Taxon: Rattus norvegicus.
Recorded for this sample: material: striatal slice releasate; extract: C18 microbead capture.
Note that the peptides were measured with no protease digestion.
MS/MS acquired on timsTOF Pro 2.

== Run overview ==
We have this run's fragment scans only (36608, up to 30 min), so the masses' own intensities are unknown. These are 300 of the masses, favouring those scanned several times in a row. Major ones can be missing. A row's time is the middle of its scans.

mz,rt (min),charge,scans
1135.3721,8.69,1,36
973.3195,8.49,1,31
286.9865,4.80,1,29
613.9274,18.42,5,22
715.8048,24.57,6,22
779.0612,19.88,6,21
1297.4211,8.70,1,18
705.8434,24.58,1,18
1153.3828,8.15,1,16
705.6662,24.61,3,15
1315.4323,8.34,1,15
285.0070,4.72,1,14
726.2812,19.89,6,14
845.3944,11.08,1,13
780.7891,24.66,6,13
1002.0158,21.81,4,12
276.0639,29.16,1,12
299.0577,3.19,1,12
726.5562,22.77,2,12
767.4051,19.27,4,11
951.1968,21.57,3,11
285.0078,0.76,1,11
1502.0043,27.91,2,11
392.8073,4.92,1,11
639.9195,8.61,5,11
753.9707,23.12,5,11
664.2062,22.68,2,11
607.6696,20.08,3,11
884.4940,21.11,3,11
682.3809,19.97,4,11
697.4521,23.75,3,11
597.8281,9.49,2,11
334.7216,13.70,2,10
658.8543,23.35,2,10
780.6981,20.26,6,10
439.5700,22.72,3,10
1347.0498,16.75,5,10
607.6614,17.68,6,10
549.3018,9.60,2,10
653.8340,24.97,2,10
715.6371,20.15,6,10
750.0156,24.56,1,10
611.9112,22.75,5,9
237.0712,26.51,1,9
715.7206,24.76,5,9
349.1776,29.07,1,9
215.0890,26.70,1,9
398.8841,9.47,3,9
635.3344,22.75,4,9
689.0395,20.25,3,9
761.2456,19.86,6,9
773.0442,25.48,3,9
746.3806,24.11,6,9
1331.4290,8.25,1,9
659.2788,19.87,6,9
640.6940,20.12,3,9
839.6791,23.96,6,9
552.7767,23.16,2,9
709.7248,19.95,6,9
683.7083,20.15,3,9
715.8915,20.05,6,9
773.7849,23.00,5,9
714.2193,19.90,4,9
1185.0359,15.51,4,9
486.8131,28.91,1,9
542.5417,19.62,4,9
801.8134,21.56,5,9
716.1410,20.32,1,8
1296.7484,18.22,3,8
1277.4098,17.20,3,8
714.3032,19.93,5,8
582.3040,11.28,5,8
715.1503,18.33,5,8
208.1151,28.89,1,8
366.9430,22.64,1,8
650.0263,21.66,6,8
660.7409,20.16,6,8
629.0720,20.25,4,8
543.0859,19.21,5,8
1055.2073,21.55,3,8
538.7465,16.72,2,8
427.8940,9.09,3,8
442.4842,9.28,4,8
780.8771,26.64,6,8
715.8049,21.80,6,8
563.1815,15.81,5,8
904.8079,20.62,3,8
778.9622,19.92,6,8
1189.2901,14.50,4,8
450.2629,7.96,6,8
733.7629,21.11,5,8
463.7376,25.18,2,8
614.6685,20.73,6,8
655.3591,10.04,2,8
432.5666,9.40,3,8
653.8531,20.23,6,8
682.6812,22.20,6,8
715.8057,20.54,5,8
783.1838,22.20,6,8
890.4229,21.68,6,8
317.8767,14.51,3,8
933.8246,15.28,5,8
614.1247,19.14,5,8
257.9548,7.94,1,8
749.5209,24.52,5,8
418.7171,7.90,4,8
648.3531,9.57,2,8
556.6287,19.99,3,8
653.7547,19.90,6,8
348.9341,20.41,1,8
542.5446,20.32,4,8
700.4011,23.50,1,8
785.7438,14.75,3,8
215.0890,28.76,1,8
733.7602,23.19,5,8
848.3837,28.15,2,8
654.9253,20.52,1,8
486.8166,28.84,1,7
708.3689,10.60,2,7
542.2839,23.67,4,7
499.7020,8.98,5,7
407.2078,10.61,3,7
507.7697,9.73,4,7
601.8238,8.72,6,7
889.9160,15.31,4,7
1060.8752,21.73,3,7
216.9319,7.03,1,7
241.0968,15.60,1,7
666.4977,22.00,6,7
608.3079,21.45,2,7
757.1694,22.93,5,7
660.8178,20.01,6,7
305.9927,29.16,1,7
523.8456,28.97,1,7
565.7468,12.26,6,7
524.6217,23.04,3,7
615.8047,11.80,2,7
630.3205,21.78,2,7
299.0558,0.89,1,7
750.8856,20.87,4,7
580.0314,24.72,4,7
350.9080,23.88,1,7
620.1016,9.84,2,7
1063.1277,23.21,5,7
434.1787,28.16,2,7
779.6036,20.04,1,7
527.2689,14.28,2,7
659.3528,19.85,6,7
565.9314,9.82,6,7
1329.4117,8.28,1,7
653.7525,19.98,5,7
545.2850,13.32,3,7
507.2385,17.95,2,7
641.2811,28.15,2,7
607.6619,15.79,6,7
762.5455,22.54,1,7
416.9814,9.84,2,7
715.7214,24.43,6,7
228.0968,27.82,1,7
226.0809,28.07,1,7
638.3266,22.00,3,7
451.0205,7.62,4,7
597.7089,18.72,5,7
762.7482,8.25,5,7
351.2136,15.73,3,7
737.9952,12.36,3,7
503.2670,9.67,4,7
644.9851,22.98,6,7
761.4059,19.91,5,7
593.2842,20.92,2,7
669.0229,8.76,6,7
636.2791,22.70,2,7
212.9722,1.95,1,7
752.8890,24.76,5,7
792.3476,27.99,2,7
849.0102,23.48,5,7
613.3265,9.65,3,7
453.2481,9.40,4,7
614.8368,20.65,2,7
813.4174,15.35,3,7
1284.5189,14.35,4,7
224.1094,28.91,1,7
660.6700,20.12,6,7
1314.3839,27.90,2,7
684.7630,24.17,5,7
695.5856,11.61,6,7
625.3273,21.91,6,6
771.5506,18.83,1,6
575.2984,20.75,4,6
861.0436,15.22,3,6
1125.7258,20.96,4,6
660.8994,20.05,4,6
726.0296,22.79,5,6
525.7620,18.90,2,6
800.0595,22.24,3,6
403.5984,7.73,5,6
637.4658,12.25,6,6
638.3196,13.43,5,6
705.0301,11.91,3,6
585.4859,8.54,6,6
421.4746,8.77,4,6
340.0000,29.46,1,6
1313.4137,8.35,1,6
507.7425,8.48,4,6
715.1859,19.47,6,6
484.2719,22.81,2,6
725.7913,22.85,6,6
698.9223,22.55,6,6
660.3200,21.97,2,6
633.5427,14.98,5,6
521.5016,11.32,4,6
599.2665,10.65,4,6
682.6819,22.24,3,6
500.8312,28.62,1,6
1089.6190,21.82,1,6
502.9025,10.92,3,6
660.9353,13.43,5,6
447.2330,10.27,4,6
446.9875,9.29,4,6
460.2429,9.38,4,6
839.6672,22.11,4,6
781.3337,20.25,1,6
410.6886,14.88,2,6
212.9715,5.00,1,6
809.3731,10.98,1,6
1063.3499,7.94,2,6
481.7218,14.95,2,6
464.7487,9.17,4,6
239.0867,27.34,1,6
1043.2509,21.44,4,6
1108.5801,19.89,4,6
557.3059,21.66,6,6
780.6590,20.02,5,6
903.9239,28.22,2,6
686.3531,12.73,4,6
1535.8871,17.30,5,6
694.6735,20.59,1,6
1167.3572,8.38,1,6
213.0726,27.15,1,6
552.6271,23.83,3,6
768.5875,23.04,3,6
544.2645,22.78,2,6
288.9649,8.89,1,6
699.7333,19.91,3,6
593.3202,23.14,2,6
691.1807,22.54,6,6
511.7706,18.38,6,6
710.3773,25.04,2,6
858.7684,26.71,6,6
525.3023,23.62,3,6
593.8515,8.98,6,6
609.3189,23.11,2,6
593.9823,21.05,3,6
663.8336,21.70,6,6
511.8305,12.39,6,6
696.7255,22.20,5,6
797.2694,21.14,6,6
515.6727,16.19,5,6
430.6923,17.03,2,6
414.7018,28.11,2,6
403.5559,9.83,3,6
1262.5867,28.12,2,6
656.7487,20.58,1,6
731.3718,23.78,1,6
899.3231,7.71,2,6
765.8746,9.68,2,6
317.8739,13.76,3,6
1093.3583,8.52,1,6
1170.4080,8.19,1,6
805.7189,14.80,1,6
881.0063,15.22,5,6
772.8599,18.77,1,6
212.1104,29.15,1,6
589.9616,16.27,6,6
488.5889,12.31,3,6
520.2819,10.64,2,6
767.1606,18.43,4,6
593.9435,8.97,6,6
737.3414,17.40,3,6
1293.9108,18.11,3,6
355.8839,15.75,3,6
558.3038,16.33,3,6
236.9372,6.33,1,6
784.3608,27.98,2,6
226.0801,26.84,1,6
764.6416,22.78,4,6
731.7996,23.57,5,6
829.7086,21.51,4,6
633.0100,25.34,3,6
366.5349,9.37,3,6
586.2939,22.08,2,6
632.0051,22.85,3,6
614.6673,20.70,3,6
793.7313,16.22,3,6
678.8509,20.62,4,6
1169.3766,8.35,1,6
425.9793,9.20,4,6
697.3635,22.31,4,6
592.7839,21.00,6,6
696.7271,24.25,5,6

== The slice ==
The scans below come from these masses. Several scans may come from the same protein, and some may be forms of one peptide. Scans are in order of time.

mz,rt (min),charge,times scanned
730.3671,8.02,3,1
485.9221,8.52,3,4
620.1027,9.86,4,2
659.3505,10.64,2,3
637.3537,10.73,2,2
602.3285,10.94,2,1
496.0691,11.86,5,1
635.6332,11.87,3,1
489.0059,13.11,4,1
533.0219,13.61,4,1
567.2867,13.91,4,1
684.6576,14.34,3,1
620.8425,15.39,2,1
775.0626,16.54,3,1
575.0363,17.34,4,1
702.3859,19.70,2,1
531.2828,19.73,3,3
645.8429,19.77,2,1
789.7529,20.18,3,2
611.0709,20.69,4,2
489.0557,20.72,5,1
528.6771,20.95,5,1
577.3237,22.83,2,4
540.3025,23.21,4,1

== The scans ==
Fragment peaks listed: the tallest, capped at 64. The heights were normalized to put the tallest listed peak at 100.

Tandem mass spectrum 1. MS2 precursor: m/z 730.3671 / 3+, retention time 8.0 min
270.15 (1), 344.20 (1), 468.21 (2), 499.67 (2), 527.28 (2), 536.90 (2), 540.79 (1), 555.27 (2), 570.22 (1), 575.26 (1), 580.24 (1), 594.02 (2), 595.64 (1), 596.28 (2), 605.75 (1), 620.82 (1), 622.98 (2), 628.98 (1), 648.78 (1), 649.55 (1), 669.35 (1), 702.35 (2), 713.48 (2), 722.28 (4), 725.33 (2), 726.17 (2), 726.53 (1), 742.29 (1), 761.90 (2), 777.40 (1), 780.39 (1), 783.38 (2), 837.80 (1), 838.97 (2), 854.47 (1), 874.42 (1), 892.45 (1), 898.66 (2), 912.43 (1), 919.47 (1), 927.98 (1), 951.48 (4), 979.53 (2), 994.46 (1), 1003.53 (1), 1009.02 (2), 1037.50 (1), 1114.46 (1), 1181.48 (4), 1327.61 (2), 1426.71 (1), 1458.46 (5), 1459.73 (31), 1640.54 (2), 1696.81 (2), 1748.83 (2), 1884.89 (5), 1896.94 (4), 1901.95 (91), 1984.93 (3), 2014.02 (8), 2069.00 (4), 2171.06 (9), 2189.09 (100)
Best match: SSLPSENHKETAKSKSKETT [high]
Protein: Mitochondrial import receptor subunit TOM34 (Tomm34, Q3KRD5)
Annotated peaks: 270.15 is b3-H2O, 540.79 is y10++, 555.27 is b10++, 669.35 is y12++, 780.39 is y7, 951.48 is y17++, 979.53 is y9, 1884.89 is y17-NH3, 1901.95 is y17, 2189.09 is precursor

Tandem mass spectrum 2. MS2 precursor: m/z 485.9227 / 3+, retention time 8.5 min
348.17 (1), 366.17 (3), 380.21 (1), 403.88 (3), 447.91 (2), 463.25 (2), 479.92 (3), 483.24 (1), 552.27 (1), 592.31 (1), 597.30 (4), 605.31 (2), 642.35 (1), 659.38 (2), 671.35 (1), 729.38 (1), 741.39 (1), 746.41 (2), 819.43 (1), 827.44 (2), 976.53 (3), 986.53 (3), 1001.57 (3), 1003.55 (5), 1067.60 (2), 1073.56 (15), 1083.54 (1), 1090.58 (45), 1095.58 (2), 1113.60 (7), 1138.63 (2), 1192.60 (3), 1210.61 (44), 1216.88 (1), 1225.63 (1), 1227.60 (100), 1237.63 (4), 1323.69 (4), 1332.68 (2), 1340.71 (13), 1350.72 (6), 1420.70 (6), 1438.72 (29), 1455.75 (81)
Best match: DIHSTRSKERLN [very high]
Protein: Neuronal membrane glycoprotein M6-a (Gpm6a, Q812E9)
Annotated peaks: 348.17 is b3-H2O, 366.17 is b3, 463.25 is b8++, 479.92 is precursor-H2O+++, 597.30 is b10-NH3++, 605.31 is y10-H2O++, 642.35 is y5-NH3, 659.38 is y5, 729.38 is y6-NH3, 746.41 is y6, 986.53 is y8-NH3, 1003.55 is y8, 1073.56 is y9-NH3, 1090.58 is y9, 1192.60 is b10-H2O, 1210.61 is b10, 1227.60 is y10, 1323.69 is b11, 1340.71 is y11, 1455.75 is precursor

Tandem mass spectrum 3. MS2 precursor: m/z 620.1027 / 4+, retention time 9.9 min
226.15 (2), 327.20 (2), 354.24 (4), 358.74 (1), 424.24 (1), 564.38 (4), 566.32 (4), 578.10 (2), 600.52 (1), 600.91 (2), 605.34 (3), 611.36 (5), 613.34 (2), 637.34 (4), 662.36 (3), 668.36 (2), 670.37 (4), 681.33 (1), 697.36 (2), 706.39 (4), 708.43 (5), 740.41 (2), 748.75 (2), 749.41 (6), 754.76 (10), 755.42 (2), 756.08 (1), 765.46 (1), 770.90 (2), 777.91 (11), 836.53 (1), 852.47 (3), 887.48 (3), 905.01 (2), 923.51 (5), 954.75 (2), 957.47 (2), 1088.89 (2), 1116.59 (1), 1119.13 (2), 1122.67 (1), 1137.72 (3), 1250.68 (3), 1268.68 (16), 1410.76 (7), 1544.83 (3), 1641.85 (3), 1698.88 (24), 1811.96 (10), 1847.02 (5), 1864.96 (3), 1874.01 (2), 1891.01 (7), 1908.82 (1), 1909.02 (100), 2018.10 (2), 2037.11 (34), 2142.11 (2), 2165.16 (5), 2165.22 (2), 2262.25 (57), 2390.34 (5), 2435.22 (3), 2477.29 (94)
Best match: SKPKKPLGSGSAAPQRPIATQRTT [very high]
Protein: Microtubule-associated protein RP/EB family member 1 (Mapre1, Q66HR2)
Annotated peaks: 226.15 is int KP, 564.38 is int PKKPL, 566.32 is y22++++, 605.34 is b13++, 670.37 is y12++, 697.36 is y13-NH3++, 740.41 is y14-H2O++, 749.41 is y14++, 754.76 is y22+++, 777.91 is y15++, 836.53 is b8, 887.48 is y8, 1250.68 is y11-H2O, 1268.68 is y11, 1410.76 is y13, 1641.85 is y16, 1698.88 is y17, 1811.96 is y18, 1891.01 is y19-H2O, 1909.02 is y19, 2037.11 is y20, 2165.22 is y21, 2262.25 is y22, 2390.34 is y23

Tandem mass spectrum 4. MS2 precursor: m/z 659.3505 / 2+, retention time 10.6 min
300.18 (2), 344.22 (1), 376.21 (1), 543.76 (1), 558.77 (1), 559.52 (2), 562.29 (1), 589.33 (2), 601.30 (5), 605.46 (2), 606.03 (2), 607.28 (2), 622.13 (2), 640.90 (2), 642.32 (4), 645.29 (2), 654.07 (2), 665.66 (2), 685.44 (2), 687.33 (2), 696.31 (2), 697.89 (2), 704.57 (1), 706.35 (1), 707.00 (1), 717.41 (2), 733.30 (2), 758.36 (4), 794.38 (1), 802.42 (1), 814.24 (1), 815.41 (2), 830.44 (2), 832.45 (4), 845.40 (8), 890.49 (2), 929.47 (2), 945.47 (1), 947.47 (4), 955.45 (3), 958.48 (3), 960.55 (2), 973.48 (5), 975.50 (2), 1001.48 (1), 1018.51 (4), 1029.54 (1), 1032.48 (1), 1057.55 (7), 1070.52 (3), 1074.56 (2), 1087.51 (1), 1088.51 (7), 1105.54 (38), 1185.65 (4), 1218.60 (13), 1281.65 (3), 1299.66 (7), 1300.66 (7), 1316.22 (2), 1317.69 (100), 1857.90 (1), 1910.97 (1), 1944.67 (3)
Best match: VLSADDKTNIKN [very high]
Protein: Hemoglobin subunit alpha-1/2 (Hba1, P01946) (or a close relative)
Annotated peaks: 300.18 is b3, 589.33 is y5, 601.30 is b6, 717.41 is y6, 802.42 is a8, 815.41 is y7-NH3, 830.44 is b8, 832.45 is y7, 929.47 is y8-H2O, 947.47 is y8, 1001.48 is y9-NH3, 1018.51 is y9, 1029.54 is a10, 1057.55 is b10, 1087.51 is y10-H2O, 1088.51 is y10-NH3, 1105.54 is y10, 1185.65 is b11, 1218.60 is y11, 1317.69 is precursor

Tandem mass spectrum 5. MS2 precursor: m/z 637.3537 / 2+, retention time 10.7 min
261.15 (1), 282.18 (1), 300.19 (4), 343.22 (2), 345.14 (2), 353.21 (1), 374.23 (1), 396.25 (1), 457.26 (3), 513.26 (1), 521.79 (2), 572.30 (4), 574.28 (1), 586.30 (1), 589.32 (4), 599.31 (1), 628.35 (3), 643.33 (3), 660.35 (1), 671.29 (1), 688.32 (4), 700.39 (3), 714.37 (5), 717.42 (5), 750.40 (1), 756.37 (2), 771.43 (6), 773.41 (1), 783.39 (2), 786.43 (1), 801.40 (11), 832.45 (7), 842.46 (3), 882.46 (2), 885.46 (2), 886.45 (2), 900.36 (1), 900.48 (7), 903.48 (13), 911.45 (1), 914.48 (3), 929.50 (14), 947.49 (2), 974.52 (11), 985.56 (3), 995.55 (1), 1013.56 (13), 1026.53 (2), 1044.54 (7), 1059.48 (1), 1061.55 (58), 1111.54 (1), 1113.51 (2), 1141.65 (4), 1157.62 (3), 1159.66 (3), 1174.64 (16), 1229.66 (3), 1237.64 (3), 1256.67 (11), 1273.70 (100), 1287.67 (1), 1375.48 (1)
Best match: VLSAADKTNIKN [very high]
Protein: a variant or close relative of Hemoglobin subunit alpha-1/2 (Hba1, P01946)
Annotated peaks: 261.15 is y2, 282.18 is b3-H2O, 300.19 is b3, 345.14 is int SAAD, 353.21 is b4-H2O, 374.23 is y3, 572.30 is y5-NH3, 589.32 is y5, 628.35 is precursor-H2O++, 700.39 is y6-NH3, 717.42 is y6, 786.43 is b8, 832.45 is y7, 882.46 is b9-H2O, 885.46 is y8-H2O, 886.45 is y8-NH3, 900.48 is b9, 903.48 is y8, 974.52 is y9, 985.56 is a10, 995.55 is b10-H2O, 1013.56 is b10, 1044.54 is y10-NH3, 1061.55 is y10, 1141.65 is b11, 1157.62 is y11-NH3, 1174.64 is y11, 1273.70 is precursor

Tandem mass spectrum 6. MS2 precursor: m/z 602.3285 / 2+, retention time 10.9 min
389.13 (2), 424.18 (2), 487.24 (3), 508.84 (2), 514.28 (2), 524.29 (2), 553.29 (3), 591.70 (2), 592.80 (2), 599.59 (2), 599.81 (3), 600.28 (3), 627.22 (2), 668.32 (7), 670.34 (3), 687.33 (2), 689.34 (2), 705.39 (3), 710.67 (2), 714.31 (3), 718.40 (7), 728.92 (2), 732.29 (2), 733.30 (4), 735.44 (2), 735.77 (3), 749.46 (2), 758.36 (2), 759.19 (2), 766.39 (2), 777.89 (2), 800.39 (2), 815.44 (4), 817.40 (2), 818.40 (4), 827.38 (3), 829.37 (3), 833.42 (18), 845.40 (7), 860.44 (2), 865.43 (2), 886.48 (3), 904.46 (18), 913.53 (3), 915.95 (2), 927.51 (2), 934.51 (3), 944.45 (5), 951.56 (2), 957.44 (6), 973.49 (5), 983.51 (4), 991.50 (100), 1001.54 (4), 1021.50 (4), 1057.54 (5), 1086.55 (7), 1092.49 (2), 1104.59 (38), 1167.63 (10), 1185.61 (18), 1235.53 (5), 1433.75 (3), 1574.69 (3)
Against scan 4, this peptide measures about 114.04 Da lighter. The peaks in common include that scan's b10. Shifted by that mass: that scan's y7 to 718.40 (y6 here), y8 to 833.42 (y7 here), y9 to 904.46 (y8 here), y10 to 991.50 (y9 here).
Best match: VLSADDKTNIK [very high]
Protein: Hemoglobin subunit alpha-1/2 (Hba1, P01946) (or a close relative)
Annotated peaks: 389.13 is int SADD, 487.24 is y9-H2O++, 718.40 is y6, 833.42 is y7, 904.46 is y8, 944.45 is b9, 973.49 is y9-H2O, 991.50 is y9, 1057.54 is b10, 1086.55 is y10-H2O, 1104.59 is y10

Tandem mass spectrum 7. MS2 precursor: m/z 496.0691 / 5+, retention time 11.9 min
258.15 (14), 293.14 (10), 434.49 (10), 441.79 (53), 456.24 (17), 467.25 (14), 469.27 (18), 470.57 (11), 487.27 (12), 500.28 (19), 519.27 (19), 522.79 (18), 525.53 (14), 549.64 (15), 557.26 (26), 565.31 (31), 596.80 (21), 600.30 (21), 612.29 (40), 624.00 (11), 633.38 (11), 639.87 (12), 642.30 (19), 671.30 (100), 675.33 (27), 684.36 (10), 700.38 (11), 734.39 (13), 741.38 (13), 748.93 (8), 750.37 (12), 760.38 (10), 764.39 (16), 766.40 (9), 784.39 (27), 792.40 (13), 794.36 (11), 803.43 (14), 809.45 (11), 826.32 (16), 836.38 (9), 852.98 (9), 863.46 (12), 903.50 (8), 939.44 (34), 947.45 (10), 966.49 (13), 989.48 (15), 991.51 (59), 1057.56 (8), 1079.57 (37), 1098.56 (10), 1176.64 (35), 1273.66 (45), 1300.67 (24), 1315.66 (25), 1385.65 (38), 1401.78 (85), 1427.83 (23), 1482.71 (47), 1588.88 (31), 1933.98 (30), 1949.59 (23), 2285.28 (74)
Best match: TRPDSNIYKKPPIYKQRESVG [very high]
Protein: Dematin actin binding protein (Dmtn, A0A8I6AT61)
Annotated peaks: 258.15 is b2, 557.26 is b5, 671.30 is b6, 675.33 is y6, 766.40 is b7-H2O, 784.39 is b7, 792.40 is y20+++, 803.43 is y7, 903.50 is y15++, 947.45 is b8, 966.49 is y8, 1057.56 is b9-H2O, 1079.57 is y9, 1176.64 is y10, 1273.66 is y11, 1300.67 is b11, 1401.78 is y12

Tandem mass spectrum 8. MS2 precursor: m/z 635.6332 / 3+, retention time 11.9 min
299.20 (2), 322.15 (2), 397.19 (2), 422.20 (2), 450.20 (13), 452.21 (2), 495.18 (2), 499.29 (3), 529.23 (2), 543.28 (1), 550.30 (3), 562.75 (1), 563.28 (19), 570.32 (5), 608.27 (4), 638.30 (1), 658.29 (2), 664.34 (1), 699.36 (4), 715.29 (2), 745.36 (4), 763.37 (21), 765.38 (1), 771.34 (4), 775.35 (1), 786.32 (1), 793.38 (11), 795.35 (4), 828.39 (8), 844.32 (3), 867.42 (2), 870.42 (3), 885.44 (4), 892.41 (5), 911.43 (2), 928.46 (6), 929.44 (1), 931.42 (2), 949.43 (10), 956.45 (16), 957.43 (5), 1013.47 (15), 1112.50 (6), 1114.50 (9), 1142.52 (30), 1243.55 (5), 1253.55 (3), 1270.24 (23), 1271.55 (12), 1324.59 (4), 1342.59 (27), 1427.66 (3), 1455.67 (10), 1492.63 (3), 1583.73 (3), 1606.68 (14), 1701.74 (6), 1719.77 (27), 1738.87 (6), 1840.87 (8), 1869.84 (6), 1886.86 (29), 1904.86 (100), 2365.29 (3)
Best match: GKIGGHGGEYGEEALQRM[Oxidation] [very high]
Protein: Hemoglobin subunit alpha-1/2 (Hba1, P01946) (or a close relative)
Annotated peaks: 322.15 is y2, 397.19 is b9++, 450.20 is y3, 499.29 is y4-CH4SO, 550.30 is b6, 562.75 is b12-H2O++, 563.28 is y4, 570.32 is y5-CH4SO, 664.34 is b8, 699.36 is y6-CH4SO, 745.36 is y6-H2O, 763.37 is y6, 775.35 is y14++, 793.38 is b9, 870.42 is b17++, 885.44 is y8-CH4SO, 892.41 is y7, 928.46 is a10, 931.42 is y8-H2O, 949.43 is y8, 956.45 is b10, 1013.47 is b11, 1112.50 is y9, 1114.50 is a12, 1142.52 is b12, 1243.55 is a13, 1253.55 is b13-H2O, 1271.55 is b13, 1324.59 is b14-H2O, 1342.59 is b14, 1427.66 is a15, 1455.67 is b15, 1492.63 is y13, 1583.73 is b16, 1606.68 is y15, 1701.74 is y16-H2O, 1719.77 is y16, 1904.86 is precursor

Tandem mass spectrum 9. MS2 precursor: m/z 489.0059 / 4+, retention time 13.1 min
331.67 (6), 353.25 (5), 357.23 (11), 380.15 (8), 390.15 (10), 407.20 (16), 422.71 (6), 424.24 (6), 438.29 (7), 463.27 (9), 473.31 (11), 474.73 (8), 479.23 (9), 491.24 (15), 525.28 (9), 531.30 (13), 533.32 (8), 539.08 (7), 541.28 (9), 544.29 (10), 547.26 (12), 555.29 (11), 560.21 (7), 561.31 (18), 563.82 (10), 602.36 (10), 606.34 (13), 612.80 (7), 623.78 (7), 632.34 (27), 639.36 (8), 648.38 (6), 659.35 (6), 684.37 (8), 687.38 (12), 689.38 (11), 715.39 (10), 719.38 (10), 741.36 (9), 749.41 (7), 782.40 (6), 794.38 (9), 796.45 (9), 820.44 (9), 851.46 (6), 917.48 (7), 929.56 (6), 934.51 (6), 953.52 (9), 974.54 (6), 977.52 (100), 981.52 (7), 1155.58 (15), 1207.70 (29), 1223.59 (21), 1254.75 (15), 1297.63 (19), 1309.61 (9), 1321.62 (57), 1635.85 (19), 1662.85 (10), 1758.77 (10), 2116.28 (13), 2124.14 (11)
Best match: FRISGAPDKYESEKRLG [very high]
Protein: Myelin-associated glycoprotein (Mag, P07722)
Annotated peaks: 422.71 is b8++, 473.31 is y4, 491.24 is y8++, 533.32 is a5, 544.29 is b5-NH3, 555.29 is y9++, 561.31 is b5, 602.36 is y5, 612.80 is y10++, 632.34 is b6, 689.38 is y6, 1321.62 is y11

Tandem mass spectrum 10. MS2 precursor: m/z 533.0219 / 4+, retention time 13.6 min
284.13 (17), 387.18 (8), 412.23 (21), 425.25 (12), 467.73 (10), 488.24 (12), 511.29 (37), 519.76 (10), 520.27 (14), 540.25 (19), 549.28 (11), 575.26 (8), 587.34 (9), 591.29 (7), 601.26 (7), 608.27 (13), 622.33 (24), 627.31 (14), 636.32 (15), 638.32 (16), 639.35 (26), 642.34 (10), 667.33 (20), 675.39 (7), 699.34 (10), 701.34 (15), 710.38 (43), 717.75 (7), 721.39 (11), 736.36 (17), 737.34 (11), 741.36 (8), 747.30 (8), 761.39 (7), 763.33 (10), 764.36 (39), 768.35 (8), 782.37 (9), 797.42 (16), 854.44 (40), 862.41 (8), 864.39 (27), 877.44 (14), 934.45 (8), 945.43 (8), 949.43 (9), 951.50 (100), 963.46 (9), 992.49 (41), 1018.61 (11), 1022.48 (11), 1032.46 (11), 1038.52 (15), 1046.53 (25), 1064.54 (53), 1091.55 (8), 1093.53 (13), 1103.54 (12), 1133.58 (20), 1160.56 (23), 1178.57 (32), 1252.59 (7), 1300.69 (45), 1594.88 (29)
Best match: KTYFSHIDVSPGSAQVKAHG [very high]
Protein: Hemoglobin subunit alpha-1/2 (Hba1, P01946) (or a close relative)
Annotated peaks: 284.13 is y3, 412.23 is y4, 467.73 is y10-NH3++, 488.24 is b8-NH3++, 511.29 is y5, 519.76 is y11++, 540.25 is b15+++, 622.33 is y6-NH3, 627.31 is b5, 638.32 is b11++, 639.35 is y6, 701.34 is b13-H2O++, 710.38 is y7, 737.34 is b14-NH3++, 764.36 is b6, 797.42 is y8, 854.44 is y9, 877.44 is b7, 934.45 is y10-NH3, 951.50 is y10, 992.49 is b8, 1038.52 is y11, 1091.55 is b9, 1160.56 is b10-H2O, 1178.57 is b10, 1252.59 is y13

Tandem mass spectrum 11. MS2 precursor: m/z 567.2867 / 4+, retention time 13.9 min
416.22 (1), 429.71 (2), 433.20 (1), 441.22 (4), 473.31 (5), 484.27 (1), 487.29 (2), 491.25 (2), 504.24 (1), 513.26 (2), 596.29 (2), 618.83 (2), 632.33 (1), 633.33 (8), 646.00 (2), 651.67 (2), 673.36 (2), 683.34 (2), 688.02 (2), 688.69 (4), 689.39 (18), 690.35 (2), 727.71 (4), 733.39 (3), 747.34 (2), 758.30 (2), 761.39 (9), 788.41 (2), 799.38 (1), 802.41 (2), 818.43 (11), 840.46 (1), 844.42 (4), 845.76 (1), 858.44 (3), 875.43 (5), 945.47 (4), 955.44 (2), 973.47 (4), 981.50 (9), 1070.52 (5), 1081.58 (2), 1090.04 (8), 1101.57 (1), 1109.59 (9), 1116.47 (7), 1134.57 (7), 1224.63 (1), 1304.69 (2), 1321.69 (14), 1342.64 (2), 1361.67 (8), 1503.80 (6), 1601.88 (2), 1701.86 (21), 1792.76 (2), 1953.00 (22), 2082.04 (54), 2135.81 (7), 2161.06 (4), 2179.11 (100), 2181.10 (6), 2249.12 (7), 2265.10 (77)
Relative to scan 9, this peptide measures about 313.12 Da heavier. Recurring here: scan 9's y4, y6 and y8++. Moved by the same mass: that scan's b6 to 945.47 (b9 here).
Best match: SPEFRISGAPDKYESEKRLG [very high]
Protein: Myelin-associated glycoprotein (Mag, P07722)
Annotated peaks: 441.22 is y11+++, 473.31 is y4, 491.25 is y8++, 504.24 is int PDKY, 513.26 is b10-NH3++, 651.67 is y17+++, 689.39 is y6, 799.38 is b7-H2O, 818.43 is y7, 945.47 is b9, 981.50 is y8, 1081.58 is y19-NH3++, 1090.04 is y19++, 1109.59 is y9, 1224.63 is y10, 1321.69 is y11, 1953.00 is y17, 2082.04 is y18, 2161.06 is y19-H2O, 2179.11 is y19

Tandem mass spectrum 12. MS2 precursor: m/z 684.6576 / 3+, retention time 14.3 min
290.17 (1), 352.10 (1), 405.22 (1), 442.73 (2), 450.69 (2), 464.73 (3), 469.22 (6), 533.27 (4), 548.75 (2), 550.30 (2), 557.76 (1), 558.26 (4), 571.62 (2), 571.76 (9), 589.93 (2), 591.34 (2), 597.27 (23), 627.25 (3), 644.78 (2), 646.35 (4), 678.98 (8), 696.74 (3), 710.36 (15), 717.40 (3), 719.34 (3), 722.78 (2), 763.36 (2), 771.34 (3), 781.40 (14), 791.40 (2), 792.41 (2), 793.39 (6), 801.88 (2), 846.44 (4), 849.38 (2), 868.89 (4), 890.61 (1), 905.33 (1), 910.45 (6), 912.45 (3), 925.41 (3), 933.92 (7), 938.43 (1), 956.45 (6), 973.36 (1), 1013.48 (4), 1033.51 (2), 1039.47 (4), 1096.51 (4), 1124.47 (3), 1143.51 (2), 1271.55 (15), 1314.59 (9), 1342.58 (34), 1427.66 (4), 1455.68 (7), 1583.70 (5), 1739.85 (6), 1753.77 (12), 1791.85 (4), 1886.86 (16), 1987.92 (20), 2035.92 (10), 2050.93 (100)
Compared with scan 8, this peptide measures about 147.07 Da heavier. Shared peaks include scan 8's b6, b9, b10, b11, b13, b14, b15 and b16. Moved by the same mass: scan 8's y2 to 469.22 (y3 here), y3 to 597.27 (y4 here), y4 to 710.36 (y5 here), y6 to 910.45 (y7 here), y7 to 1039.47 (y8 here).
Best match: GKIGGHGGEYGEEALQRM[Oxidation]F [very high]
Protein: Hemoglobin subunit alpha-1/2 (Hba1, P01946) (or a close relative)
Annotated peaks: 405.22 is y3-CH4SO, 469.22 is y3, 533.27 is b6-NH3, 548.75 is y9++, 550.30 is b6, 571.76 is b12++, 597.27 is y4, 646.35 is b8-H2O, 678.98 is precursor-NH3+++, 710.36 is y5, 717.40 is y6-CH4SO, 719.34 is b15-H2O++, 781.40 is y6, 793.39 is b9, 846.44 is y7-CH4SO, 868.89 is y16-NH3++, 910.45 is y7, 925.41 is y17-NH3++, 933.92 is y17++, 938.43 is b10-H2O, 956.45 is b10, 1013.48 is b11, 1039.47 is y8, 1096.51 is y9, 1124.47 is b12-H2O, 1271.55 is b13, 1314.59 is a14, 1342.58 is b14, 1427.66 is y12-H2O, 1455.68 is b15, 1583.70 is b16, 1739.85 is b17, 1753.77 is y16, 1886.86 is b18

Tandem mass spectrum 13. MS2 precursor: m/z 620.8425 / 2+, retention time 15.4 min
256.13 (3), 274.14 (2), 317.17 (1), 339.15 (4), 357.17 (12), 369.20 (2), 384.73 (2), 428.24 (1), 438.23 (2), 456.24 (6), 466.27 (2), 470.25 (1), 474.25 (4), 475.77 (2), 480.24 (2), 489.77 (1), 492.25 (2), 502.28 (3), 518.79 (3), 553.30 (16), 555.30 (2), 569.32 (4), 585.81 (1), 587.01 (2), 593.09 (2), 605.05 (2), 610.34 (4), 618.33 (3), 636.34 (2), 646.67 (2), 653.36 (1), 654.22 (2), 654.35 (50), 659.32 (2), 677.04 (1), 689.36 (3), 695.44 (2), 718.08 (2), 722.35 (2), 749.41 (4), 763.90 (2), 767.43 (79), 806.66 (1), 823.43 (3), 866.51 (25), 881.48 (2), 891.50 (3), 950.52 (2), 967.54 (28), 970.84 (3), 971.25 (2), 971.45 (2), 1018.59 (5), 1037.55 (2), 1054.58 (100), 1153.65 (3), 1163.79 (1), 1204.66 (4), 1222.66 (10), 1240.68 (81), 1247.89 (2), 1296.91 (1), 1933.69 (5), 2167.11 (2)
Best match: SVSTVLTSKYR [very high]
Protein: Hemoglobin subunit alpha-1/2 (Hba1, P01946) (or a close relative)
Annotated peaks: 256.13 is b3-H2O, 274.14 is b3, 317.17 is int TSK, 357.17 is b4-H2O, 456.24 is b5-H2O, 466.27 is y3, 474.25 is b5, 475.77 is y8-NH3++, 480.24 is int TSKY, 518.79 is y9-H2O++, 553.30 is y4, 569.32 is b6-H2O, 636.34 is y5-H2O, 654.35 is y5, 749.41 is y6-H2O, 767.43 is y6, 866.51 is y7, 950.52 is y8-NH3, 967.54 is y8, 1037.55 is y9-NH3, 1054.58 is y9, 1153.65 is y10, 1240.68 is precursor

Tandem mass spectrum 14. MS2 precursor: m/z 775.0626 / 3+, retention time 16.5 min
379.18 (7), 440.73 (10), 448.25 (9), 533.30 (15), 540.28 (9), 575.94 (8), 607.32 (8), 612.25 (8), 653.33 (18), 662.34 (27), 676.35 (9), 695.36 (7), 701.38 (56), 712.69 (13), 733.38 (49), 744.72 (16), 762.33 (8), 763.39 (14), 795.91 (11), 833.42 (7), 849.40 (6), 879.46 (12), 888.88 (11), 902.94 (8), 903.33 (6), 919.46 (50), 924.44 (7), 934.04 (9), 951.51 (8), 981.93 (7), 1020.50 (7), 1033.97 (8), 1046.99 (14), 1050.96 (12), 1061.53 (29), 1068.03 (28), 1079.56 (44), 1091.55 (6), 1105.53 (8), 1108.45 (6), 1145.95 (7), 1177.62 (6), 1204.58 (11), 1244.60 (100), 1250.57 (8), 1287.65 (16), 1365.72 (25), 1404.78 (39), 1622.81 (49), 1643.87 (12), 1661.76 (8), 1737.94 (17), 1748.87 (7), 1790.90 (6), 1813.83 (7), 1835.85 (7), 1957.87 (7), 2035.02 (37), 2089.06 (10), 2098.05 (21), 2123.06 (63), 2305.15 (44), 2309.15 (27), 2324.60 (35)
Best match: LSPKSTSPPPSPEVWAESRTLG [very high]
Protein: Dematin actin binding protein (Dmtn, A0A8I6AT61)
Annotated peaks: 448.25 is b9++, 533.30 is y5, 540.28 is b11++, 653.33 is b13++, 662.34 is y6, 701.38 is b7, 733.38 is y7, 763.39 is y14++, 795.91 is b15++, 919.46 is y8, 1068.03 is b20++, 1079.56 is b11, 1244.60 is y11, 1287.65 is b13-H2O, 1622.81 is y15, 1790.90 is b17, 2123.06 is y20

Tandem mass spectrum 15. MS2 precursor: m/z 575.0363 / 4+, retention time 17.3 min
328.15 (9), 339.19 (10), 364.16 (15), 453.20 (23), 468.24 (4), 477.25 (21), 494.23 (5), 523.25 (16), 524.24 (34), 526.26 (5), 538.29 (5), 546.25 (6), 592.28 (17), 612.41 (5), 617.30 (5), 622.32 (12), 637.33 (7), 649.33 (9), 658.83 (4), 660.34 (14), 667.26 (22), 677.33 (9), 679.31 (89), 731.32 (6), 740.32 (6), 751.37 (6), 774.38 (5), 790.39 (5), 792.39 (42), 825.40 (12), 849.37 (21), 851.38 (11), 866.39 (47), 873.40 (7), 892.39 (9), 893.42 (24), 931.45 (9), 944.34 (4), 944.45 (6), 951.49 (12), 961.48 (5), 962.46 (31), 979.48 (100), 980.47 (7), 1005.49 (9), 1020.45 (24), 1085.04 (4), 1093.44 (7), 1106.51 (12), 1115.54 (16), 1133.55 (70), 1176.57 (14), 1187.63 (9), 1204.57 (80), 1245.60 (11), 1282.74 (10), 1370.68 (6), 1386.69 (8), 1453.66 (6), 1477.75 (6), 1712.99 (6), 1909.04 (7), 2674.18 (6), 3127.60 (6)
Best match: KAADHVEDLPGALSTLSDLHAH [very high]
Protein: Hemoglobin subunit alpha-1/2 (Hba1, P01946) (or a close relative)
Annotated peaks: 364.16 is y3, 453.20 is int SDLH, 477.25 is y4, 523.25 is b5, 538.29 is y10-H2O++, 592.28 is y5, 622.32 is b6, 679.31 is y6, 751.37 is b7, 774.38 is y7-H2O, 792.39 is y7, 849.37 is b8-NH3, 866.39 is b8, 893.42 is y8, 961.48 is b9-H2O, 962.46 is b9-NH3, 979.48 is b9, 980.47 is y9, 1085.04 is y21++, 1115.54 is b11-H2O, 1133.55 is b11, 1176.57 is a12, 1204.57 is b12, 1386.69 is b14-H2O

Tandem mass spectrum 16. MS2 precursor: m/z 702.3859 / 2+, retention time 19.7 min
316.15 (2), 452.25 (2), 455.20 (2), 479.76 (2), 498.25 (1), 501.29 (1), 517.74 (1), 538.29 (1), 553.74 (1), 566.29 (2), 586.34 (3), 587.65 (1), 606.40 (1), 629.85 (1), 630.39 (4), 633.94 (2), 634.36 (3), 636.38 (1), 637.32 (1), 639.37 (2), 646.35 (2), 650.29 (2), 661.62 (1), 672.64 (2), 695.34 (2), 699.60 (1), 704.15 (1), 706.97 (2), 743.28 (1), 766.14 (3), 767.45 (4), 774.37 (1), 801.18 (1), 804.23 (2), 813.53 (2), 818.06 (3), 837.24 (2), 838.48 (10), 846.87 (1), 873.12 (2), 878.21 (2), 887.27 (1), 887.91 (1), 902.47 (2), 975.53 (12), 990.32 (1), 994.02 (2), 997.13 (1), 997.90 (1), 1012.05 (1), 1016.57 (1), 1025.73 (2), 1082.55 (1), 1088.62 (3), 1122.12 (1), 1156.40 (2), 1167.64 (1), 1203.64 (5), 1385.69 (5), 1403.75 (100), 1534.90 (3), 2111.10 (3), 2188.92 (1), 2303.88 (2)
Best match: LSDLHAHKLRVD [very high]
Protein: Hemoglobin subunit alpha-1/2 (Hba1, P01946) (or a close relative)
Annotated peaks: 316.15 is b3, 479.76 is y8-NH3++, 538.29 is a5, 566.29 is b5, 586.34 is b10++, 630.39 is y5, 637.32 is b6, 767.45 is y6, 774.37 is b7, 838.48 is y7, 902.47 is b8, 975.53 is y8, 1088.62 is y9, 1203.64 is y10, 1403.75 is precursor

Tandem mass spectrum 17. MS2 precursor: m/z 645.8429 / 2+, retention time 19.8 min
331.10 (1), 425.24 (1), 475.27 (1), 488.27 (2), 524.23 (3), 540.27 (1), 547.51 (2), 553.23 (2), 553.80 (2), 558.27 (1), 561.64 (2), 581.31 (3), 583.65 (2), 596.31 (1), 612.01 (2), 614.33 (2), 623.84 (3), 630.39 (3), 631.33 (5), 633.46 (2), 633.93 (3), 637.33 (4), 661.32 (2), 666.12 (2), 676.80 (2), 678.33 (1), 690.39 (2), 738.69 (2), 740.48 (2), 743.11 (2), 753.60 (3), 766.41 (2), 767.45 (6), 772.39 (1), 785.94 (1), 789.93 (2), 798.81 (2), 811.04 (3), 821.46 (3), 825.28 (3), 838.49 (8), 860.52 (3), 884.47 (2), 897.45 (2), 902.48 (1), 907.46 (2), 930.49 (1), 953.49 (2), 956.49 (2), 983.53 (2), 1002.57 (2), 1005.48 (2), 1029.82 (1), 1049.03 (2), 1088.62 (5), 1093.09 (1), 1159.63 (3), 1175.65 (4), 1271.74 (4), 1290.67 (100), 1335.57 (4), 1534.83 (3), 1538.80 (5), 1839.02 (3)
Relative to scan 16, this peptide measures about 113.09 Da lighter. Recurring here: scan 16's y5, y6, y7 and y9. Moved by the same mass: scan 16's b6 to 524.23 (b5 here).
Best match: SDLHAHKLRVD [very high]
Protein: Hemoglobin subunit alpha-1/2 (Hba1, P01946) (or a close relative)
Annotated peaks: 488.27 is y8++, 524.23 is b5, 630.39 is y5, 637.33 is precursor-NH3++, 661.32 is b6, 767.45 is y6, 821.46 is y7-NH3, 838.49 is y7, 884.47 is b8-H2O, 902.48 is b8, 1088.62 is y9, 1290.67 is precursor

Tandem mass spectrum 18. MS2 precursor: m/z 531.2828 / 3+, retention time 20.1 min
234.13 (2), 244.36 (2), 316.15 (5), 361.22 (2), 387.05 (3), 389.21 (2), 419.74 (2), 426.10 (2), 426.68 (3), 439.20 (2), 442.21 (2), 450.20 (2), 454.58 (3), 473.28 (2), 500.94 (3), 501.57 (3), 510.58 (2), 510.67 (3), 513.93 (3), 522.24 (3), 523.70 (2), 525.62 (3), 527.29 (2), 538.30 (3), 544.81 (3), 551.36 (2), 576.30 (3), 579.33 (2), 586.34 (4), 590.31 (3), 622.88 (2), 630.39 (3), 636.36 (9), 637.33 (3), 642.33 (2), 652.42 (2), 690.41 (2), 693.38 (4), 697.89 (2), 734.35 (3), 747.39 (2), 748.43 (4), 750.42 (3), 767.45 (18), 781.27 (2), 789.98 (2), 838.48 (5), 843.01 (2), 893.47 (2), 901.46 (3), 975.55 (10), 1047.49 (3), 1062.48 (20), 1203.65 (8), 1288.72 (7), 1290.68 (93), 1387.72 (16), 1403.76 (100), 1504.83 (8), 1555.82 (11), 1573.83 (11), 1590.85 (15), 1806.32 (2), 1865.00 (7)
Relative to scan 16, this peptide measures about 188.07 Da heavier. Recurring here: scan 16's y5, y6, y7 and y8.
Best match: STLSDLHAHKLRVD [very high]
Protein: Hemoglobin subunit alpha-1/2 (Hba1, P01946) (or a close relative)
Annotated peaks: 316.15 is int LSD, 389.21 is b4, 419.74 is y7++, 525.62 is precursor-NH3+++, 544.81 is y9++, 630.39 is y5, 637.33 is y11-NH3++, 693.38 is y12-H2O++, 750.42 is y6-NH3, 767.45 is y6, 838.48 is y7, 975.55 is y8, 1203.65 is b11, 1290.68 is y11, 1403.76 is y12, 1504.83 is y13

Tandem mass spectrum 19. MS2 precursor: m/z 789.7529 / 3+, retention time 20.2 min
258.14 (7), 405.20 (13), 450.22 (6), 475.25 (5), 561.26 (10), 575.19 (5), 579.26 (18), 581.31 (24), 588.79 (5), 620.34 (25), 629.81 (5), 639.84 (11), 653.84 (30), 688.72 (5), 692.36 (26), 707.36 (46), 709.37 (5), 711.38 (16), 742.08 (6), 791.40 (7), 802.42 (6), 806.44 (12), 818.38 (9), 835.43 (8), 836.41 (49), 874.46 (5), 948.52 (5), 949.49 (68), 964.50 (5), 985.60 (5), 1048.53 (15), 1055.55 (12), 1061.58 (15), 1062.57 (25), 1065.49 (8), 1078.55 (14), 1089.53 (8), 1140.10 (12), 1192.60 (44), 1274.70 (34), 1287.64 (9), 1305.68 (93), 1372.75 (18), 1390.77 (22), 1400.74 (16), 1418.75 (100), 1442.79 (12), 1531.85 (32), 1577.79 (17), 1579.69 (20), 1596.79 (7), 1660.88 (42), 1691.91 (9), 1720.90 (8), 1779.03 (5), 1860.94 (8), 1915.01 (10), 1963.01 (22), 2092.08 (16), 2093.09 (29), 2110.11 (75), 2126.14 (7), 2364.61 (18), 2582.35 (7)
Best match: GSPQSKHLIEDLIIESSKFPAA [very high]
Protein: Dematin actin binding protein (Dmtn, A0A8I6AT61)
Annotated peaks: 258.14 is y3, 405.20 is y4, 475.25 is y9++, 620.34 is y6, 707.36 is y7, 709.37 is y19+++, 818.38 is b8-NH3, 835.43 is b8, 836.41 is y8, 874.46 is b16++, 948.52 is b9, 949.49 is y9, 1055.55 is b19++, 1062.57 is y10, 1192.60 is b11, 1287.64 is b12-H2O, 1305.68 is b12, 1390.77 is a13, 1400.74 is b13-H2O, 1418.75 is b13, 1531.85 is b14, 1660.88 is b15, 1963.01 is b18, 2092.08 is b19-H2O, 2093.09 is b19-NH3, 2110.11 is b19, 2126.14 is y19

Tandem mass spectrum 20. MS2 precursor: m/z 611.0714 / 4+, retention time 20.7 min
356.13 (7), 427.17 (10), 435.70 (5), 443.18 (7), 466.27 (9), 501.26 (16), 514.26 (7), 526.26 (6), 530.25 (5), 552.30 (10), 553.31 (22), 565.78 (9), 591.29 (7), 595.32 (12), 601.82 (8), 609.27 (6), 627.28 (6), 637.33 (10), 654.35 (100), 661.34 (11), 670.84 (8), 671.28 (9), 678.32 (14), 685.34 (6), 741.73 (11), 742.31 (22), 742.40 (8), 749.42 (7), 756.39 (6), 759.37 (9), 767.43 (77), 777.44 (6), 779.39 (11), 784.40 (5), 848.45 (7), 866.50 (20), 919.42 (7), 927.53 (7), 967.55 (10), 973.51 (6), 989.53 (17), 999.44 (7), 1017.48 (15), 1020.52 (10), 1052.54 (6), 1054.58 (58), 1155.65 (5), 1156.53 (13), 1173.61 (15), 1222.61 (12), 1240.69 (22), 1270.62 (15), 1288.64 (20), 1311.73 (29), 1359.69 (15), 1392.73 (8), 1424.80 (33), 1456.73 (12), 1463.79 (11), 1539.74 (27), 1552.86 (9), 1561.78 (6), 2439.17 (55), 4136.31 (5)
Against scan 13, the neutral mass is about 1200.59 Da heavier. The peaks in common include that scan's y3, y4, y5, y6, y7, y8 and y9.
Best match: AM[Oxidation]HASLDKFLASVSTVLTSKYR [very high]
Protein: Hemoglobin subunit alpha-1/2 (Hba1, P01946) (or a close relative)
Annotated peaks: 356.13 is b3, 427.17 is b4, 435.70 is b8++, 466.27 is y3, 553.31 is y4, 565.78 is b10++, 609.27 is b6-H2O, 627.28 is b6, 637.33 is y5-NH3, 654.35 is y5, 678.32 is b7-CH4SO, 685.34 is b13-H2O++, 741.73 is y20+++, 742.31 is b7, 749.42 is y6-H2O, 756.39 is b21+++, 767.43 is y6, 777.44 is y14-H2O++, 779.39 is b15-H2O++, 866.50 is y7, 967.55 is y8, 999.44 is b9-H2O, 1017.48 is b9, 1052.54 is b20++, 1054.58 is y9, 1240.69 is y11, 1270.62 is b12-H2O, 1288.64 is b12, 1311.73 is y12, 1424.80 is y13, 1456.73 is b14-H2O

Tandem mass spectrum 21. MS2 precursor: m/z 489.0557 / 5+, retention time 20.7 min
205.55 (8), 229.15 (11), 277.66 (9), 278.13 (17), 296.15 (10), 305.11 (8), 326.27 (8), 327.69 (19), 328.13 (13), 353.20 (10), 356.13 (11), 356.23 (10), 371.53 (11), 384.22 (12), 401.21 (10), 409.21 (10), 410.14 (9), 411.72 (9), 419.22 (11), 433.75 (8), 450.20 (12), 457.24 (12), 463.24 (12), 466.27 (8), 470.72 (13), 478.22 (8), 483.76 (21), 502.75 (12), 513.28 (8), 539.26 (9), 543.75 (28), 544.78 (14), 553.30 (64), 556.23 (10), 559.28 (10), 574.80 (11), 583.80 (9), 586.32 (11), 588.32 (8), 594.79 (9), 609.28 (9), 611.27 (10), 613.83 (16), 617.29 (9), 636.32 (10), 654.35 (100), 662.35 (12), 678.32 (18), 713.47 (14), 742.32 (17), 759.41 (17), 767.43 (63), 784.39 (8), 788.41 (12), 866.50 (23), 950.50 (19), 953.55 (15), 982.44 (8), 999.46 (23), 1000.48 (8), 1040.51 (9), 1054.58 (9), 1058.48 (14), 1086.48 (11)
Same neutral mass as scan 20, in a different charge state and at about the same time. The peaks in common include that scan's b3, b7, y3, y4, y5, y6, y7 and y9.
Best match: AM[Oxidation]HASLDKFLASVSTVLTSKYR [high]
Protein: Hemoglobin subunit alpha-1/2 (Hba1, P01946) (or a close relative)
Annotated peaks: 327.69 is y5++, 328.13 is a3, 356.13 is b3, 384.22 is y6++, 401.21 is b11+++, 409.21 is int HASL, 419.22 is int FLAS, 433.75 is y7++, 450.20 is b5-CH4SO, 463.24 is b13+++, 466.27 is y3, 553.30 is y4, 609.28 is b6-H2O, 636.32 is b12-NH3++, 654.35 is y5, 678.32 is b7-CH4SO, 742.32 is b7, 767.43 is y6, 788.41 is b15++, 866.50 is y7, 950.50 is y8-NH3, 999.46 is b9-H2O, 1000.48 is b9-NH3, 1054.58 is y9

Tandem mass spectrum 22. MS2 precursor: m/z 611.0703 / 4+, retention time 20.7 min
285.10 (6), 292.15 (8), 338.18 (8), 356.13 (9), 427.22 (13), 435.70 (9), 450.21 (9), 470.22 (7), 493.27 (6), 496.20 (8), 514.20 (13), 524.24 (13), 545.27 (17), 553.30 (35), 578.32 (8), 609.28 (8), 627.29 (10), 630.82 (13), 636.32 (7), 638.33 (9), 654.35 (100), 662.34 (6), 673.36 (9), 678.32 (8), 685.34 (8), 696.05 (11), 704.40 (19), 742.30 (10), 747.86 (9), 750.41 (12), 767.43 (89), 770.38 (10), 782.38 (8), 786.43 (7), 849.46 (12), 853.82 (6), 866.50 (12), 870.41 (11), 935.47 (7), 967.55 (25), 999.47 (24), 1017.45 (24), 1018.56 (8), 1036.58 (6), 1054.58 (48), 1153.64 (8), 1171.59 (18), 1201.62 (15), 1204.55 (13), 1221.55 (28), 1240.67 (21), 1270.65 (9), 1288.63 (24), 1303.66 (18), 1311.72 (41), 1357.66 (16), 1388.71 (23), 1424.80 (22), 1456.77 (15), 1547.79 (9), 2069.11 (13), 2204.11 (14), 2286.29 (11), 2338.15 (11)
Same precursor as scan 20 and at about the same time. Shared peaks include scan 20's y4, y5, y6, y7, y8, y9, y12 and y13.
Best match: AM[Oxidation]HASLDKFLASVSTVLTSKYR [very high]
Protein: Hemoglobin subunit alpha-1/2 (Hba1, P01946) (or a close relative)
Annotated peaks: 285.10 is int M[Oxidation]H, 338.18 is y2, 356.13 is b3, 435.70 is b8++, 450.21 is b5-CH4SO, 496.20 is b5-H2O, 514.20 is b5, 553.30 is y4, 609.28 is b6-H2O, 627.29 is b6, 636.32 is y5-H2O, 654.35 is y5, 678.32 is b7-CH4SO, 685.34 is b13-H2O++, 696.05 is y19+++, 704.40 is y13-NH3++, 742.30 is b7, 750.41 is y6-NH3, 767.43 is y6, 786.43 is y14++, 849.46 is y7-NH3, 866.50 is y7, 870.41 is b8, 967.55 is y8, 999.47 is b9-H2O, 1017.45 is b9, 1036.58 is y9-H2O, 1054.58 is y9, 1153.64 is y10, 1201.62 is b11, 1240.67 is y11, 1270.65 is b12-H2O, 1288.63 is b12, 1311.72 is y12, 1424.80 is y13, 2069.11 is y19-NH3

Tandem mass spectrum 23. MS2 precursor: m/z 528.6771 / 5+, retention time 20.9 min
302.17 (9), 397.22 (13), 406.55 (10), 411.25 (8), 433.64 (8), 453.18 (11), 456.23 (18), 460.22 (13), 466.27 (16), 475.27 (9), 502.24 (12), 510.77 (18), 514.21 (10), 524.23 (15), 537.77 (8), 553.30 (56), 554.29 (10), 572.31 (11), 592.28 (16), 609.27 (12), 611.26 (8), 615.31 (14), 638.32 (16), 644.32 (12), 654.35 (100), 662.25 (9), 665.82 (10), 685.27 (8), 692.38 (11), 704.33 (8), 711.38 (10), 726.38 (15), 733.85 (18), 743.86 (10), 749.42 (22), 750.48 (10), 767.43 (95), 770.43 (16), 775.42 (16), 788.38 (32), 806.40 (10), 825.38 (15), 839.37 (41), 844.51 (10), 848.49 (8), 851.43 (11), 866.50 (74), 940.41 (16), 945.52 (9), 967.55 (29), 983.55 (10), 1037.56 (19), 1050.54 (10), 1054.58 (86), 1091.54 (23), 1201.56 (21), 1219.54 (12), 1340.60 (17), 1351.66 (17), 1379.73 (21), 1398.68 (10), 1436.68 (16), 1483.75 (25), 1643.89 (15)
Compared with scan 20, the neutral mass is about 198.09 Da heavier. The peaks in common include that scan's y3, y4, y5, y6, y7, y8 and y9. Shifted by that mass: that scan's b6 to 825.38 (b8 here), b7 to 940.41 (b9 here).
Best match: TPAM[Oxidation]HASLDKFLASVSTVLTSKYR [high]
Protein: Hemoglobin subunit alpha-1/2 (Hba1, P01946) (or a close relative)
Annotated peaks: 453.18 is int PAM[Oxidation]H, 466.27 is y3, 475.27 is y8-H2O++, 524.23 is int PAM[Oxidation]HA, 553.30 is y4, 611.26 is int PAM[Oxidation]HAS, 654.35 is y5, 743.86 is b14++, 749.42 is y6-H2O, 767.43 is y6, 825.38 is b8, 848.49 is y7-H2O, 866.50 is y7, 940.41 is b9, 967.55 is y8, 1037.56 is y9-NH3, 1054.58 is y9

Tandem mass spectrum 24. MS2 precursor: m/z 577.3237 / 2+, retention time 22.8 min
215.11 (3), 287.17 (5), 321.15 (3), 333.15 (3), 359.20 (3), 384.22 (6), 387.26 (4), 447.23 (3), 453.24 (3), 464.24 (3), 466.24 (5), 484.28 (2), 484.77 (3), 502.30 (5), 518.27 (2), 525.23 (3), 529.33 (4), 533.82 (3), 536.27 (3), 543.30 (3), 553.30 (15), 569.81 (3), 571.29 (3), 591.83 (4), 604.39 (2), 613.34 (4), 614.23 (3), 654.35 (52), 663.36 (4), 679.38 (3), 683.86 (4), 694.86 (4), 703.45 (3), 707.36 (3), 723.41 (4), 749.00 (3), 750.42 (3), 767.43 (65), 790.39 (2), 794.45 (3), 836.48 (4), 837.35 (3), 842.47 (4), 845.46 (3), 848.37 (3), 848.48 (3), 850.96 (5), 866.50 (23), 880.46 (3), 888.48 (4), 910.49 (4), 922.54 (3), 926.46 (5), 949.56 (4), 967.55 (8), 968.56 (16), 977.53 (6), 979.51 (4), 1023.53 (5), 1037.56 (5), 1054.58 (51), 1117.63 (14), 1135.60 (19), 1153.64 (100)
Against scan 13, the neutral mass is about 87.04 Da lighter. Shared peaks include scan 13's y4, y5, y6, y7, y8 and y9.
Best match: VSTVLTSKYR [very high]
Protein: Hemoglobin subunit alpha-1/2 (Hba1, P01946) (or a close relative)
Annotated peaks: 321.15 is y2-NH3, 384.22 is y6++, 484.28 is y8++, 536.27 is y4-NH3, 553.30 is y4, 654.35 is y5, 750.42 is y6-NH3, 767.43 is y6, 848.48 is y7-H2O, 866.50 is y7, 949.56 is y8-H2O, 967.55 is y8, 979.51 is b9, 1037.56 is y9-NH3, 1054.58 is y9, 1153.64 is precursor

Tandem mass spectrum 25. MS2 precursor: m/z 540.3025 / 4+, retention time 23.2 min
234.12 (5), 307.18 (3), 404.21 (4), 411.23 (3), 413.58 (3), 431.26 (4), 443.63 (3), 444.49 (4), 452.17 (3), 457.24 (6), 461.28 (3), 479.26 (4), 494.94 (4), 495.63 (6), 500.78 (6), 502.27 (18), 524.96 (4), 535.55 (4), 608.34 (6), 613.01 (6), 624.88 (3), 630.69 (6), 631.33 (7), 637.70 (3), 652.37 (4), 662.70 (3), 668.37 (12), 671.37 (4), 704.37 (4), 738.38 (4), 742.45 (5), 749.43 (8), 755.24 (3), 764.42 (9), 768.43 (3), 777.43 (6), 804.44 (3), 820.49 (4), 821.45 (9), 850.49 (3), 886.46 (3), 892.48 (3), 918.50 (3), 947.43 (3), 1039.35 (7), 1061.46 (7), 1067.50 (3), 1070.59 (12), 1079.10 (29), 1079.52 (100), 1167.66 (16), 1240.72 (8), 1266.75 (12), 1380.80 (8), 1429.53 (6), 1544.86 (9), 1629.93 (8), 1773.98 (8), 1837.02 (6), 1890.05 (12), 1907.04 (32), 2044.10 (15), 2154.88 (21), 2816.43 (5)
Best match: LHAHKLRVDPVNFKFLSH [high]
Protein: Hemoglobin subunit alpha-1/2 (Hba1, P01946) (or a close relative)
Annotated peaks: 307.18 is y5-H2O++, 411.23 is int VDPV, 613.01 is y15+++, 624.88 is b11-H2O++, 668.37 is b17+++, 764.42 is b13++, 777.43 is y13-H2O++, 850.49 is y14++, 892.48 is y7, 1070.59 is b9, 1167.66 is b10, 1266.75 is b11, 1380.80 is b12, 1837.02 is y15, 1890.05 is y16-H2O

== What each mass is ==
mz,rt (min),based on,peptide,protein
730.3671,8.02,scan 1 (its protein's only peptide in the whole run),SSLPSENHKETAKSKSKETT,Tomm34 (rests on one peptide)
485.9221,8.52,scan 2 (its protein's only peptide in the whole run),DIHSTRSKERLN,Gpm6a (rests on one peptide)
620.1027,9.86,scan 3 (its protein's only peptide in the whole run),SKPKKPLGSGSAAPQRPIATQRTT,Mapre1 (rests on one peptide)
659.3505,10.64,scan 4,VLSADDKTNIKN,Hba1 (or a close relative)
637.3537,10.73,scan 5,VLSAADKTNIKN,a variant or close relative of Hba1
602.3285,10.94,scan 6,VLSADDKTNIK,Hba1 (or a close relative)
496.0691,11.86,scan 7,TRPDSNIYKKPPIYKQRESVG,Dmtn
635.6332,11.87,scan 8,GKIGGHGGEYGEEALQRM[Oxidation],Hba1 (or a close relative)
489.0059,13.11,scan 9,FRISGAPDKYESEKRLG,Mag
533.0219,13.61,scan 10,KTYFSHIDVSPGSAQVKAHG,Hba1 (or a close relative)
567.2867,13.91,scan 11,SPEFRISGAPDKYESEKRLG,Mag
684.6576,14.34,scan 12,GKIGGHGGEYGEEALQRM[Oxidation]F,Hba1 (or a close relative)
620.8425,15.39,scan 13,SVSTVLTSKYR,Hba1 (or a close relative)
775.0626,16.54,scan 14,LSPKSTSPPPSPEVWAESRTLG,Dmtn
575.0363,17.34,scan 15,KAADHVEDLPGALSTLSDLHAH,Hba1 (or a close relative)
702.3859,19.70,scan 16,LSDLHAHKLRVD,Hba1 (or a close relative)
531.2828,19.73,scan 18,STLSDLHAHKLRVD,Hba1 (or a close relative)
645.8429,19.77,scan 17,SDLHAHKLRVD,Hba1 (or a close relative)
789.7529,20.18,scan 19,GSPQSKHLIEDLIIESSKFPAA,Dmtn
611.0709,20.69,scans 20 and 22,AM[Oxidation]HASLDKFLASVSTVLTSKYR,Hba1 (or a close relative)
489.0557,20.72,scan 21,AM[Oxidation]HASLDKFLASVSTVLTSKYR,Hba1 (or a close relative)
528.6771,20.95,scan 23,TPAM[Oxidation]HASLDKFLASVSTVLTSKYR,Hba1 (or a close relative)
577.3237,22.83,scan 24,VSTVLTSKYR,Hba1 (or a close relative)
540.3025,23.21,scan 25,LHAHKLRVDPVNFKFLSH,Hba1 (or a close relative)

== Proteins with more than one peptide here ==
- Scans 4, 5, 6, 8, 10, 12, 13, 15, 16, 17, 18, 20, 21, 22, 23, 24 and 25: 15 peptides of Hemoglobin subunit alpha-1/2 (Hba1, P01946) or of its close relatives.
- Scans 7, 14 and 19: 3 peptides of Dematin actin binding protein (Dmtn, A0A8I6AT61). These scans cover residues 86-107 and 134-176 of its 405 residues.
- Scans 9 and 11: 2 peptides of Myelin-associated glycoprotein (Mag, P07722). These scans cover residues 559-578 of its 626 residues.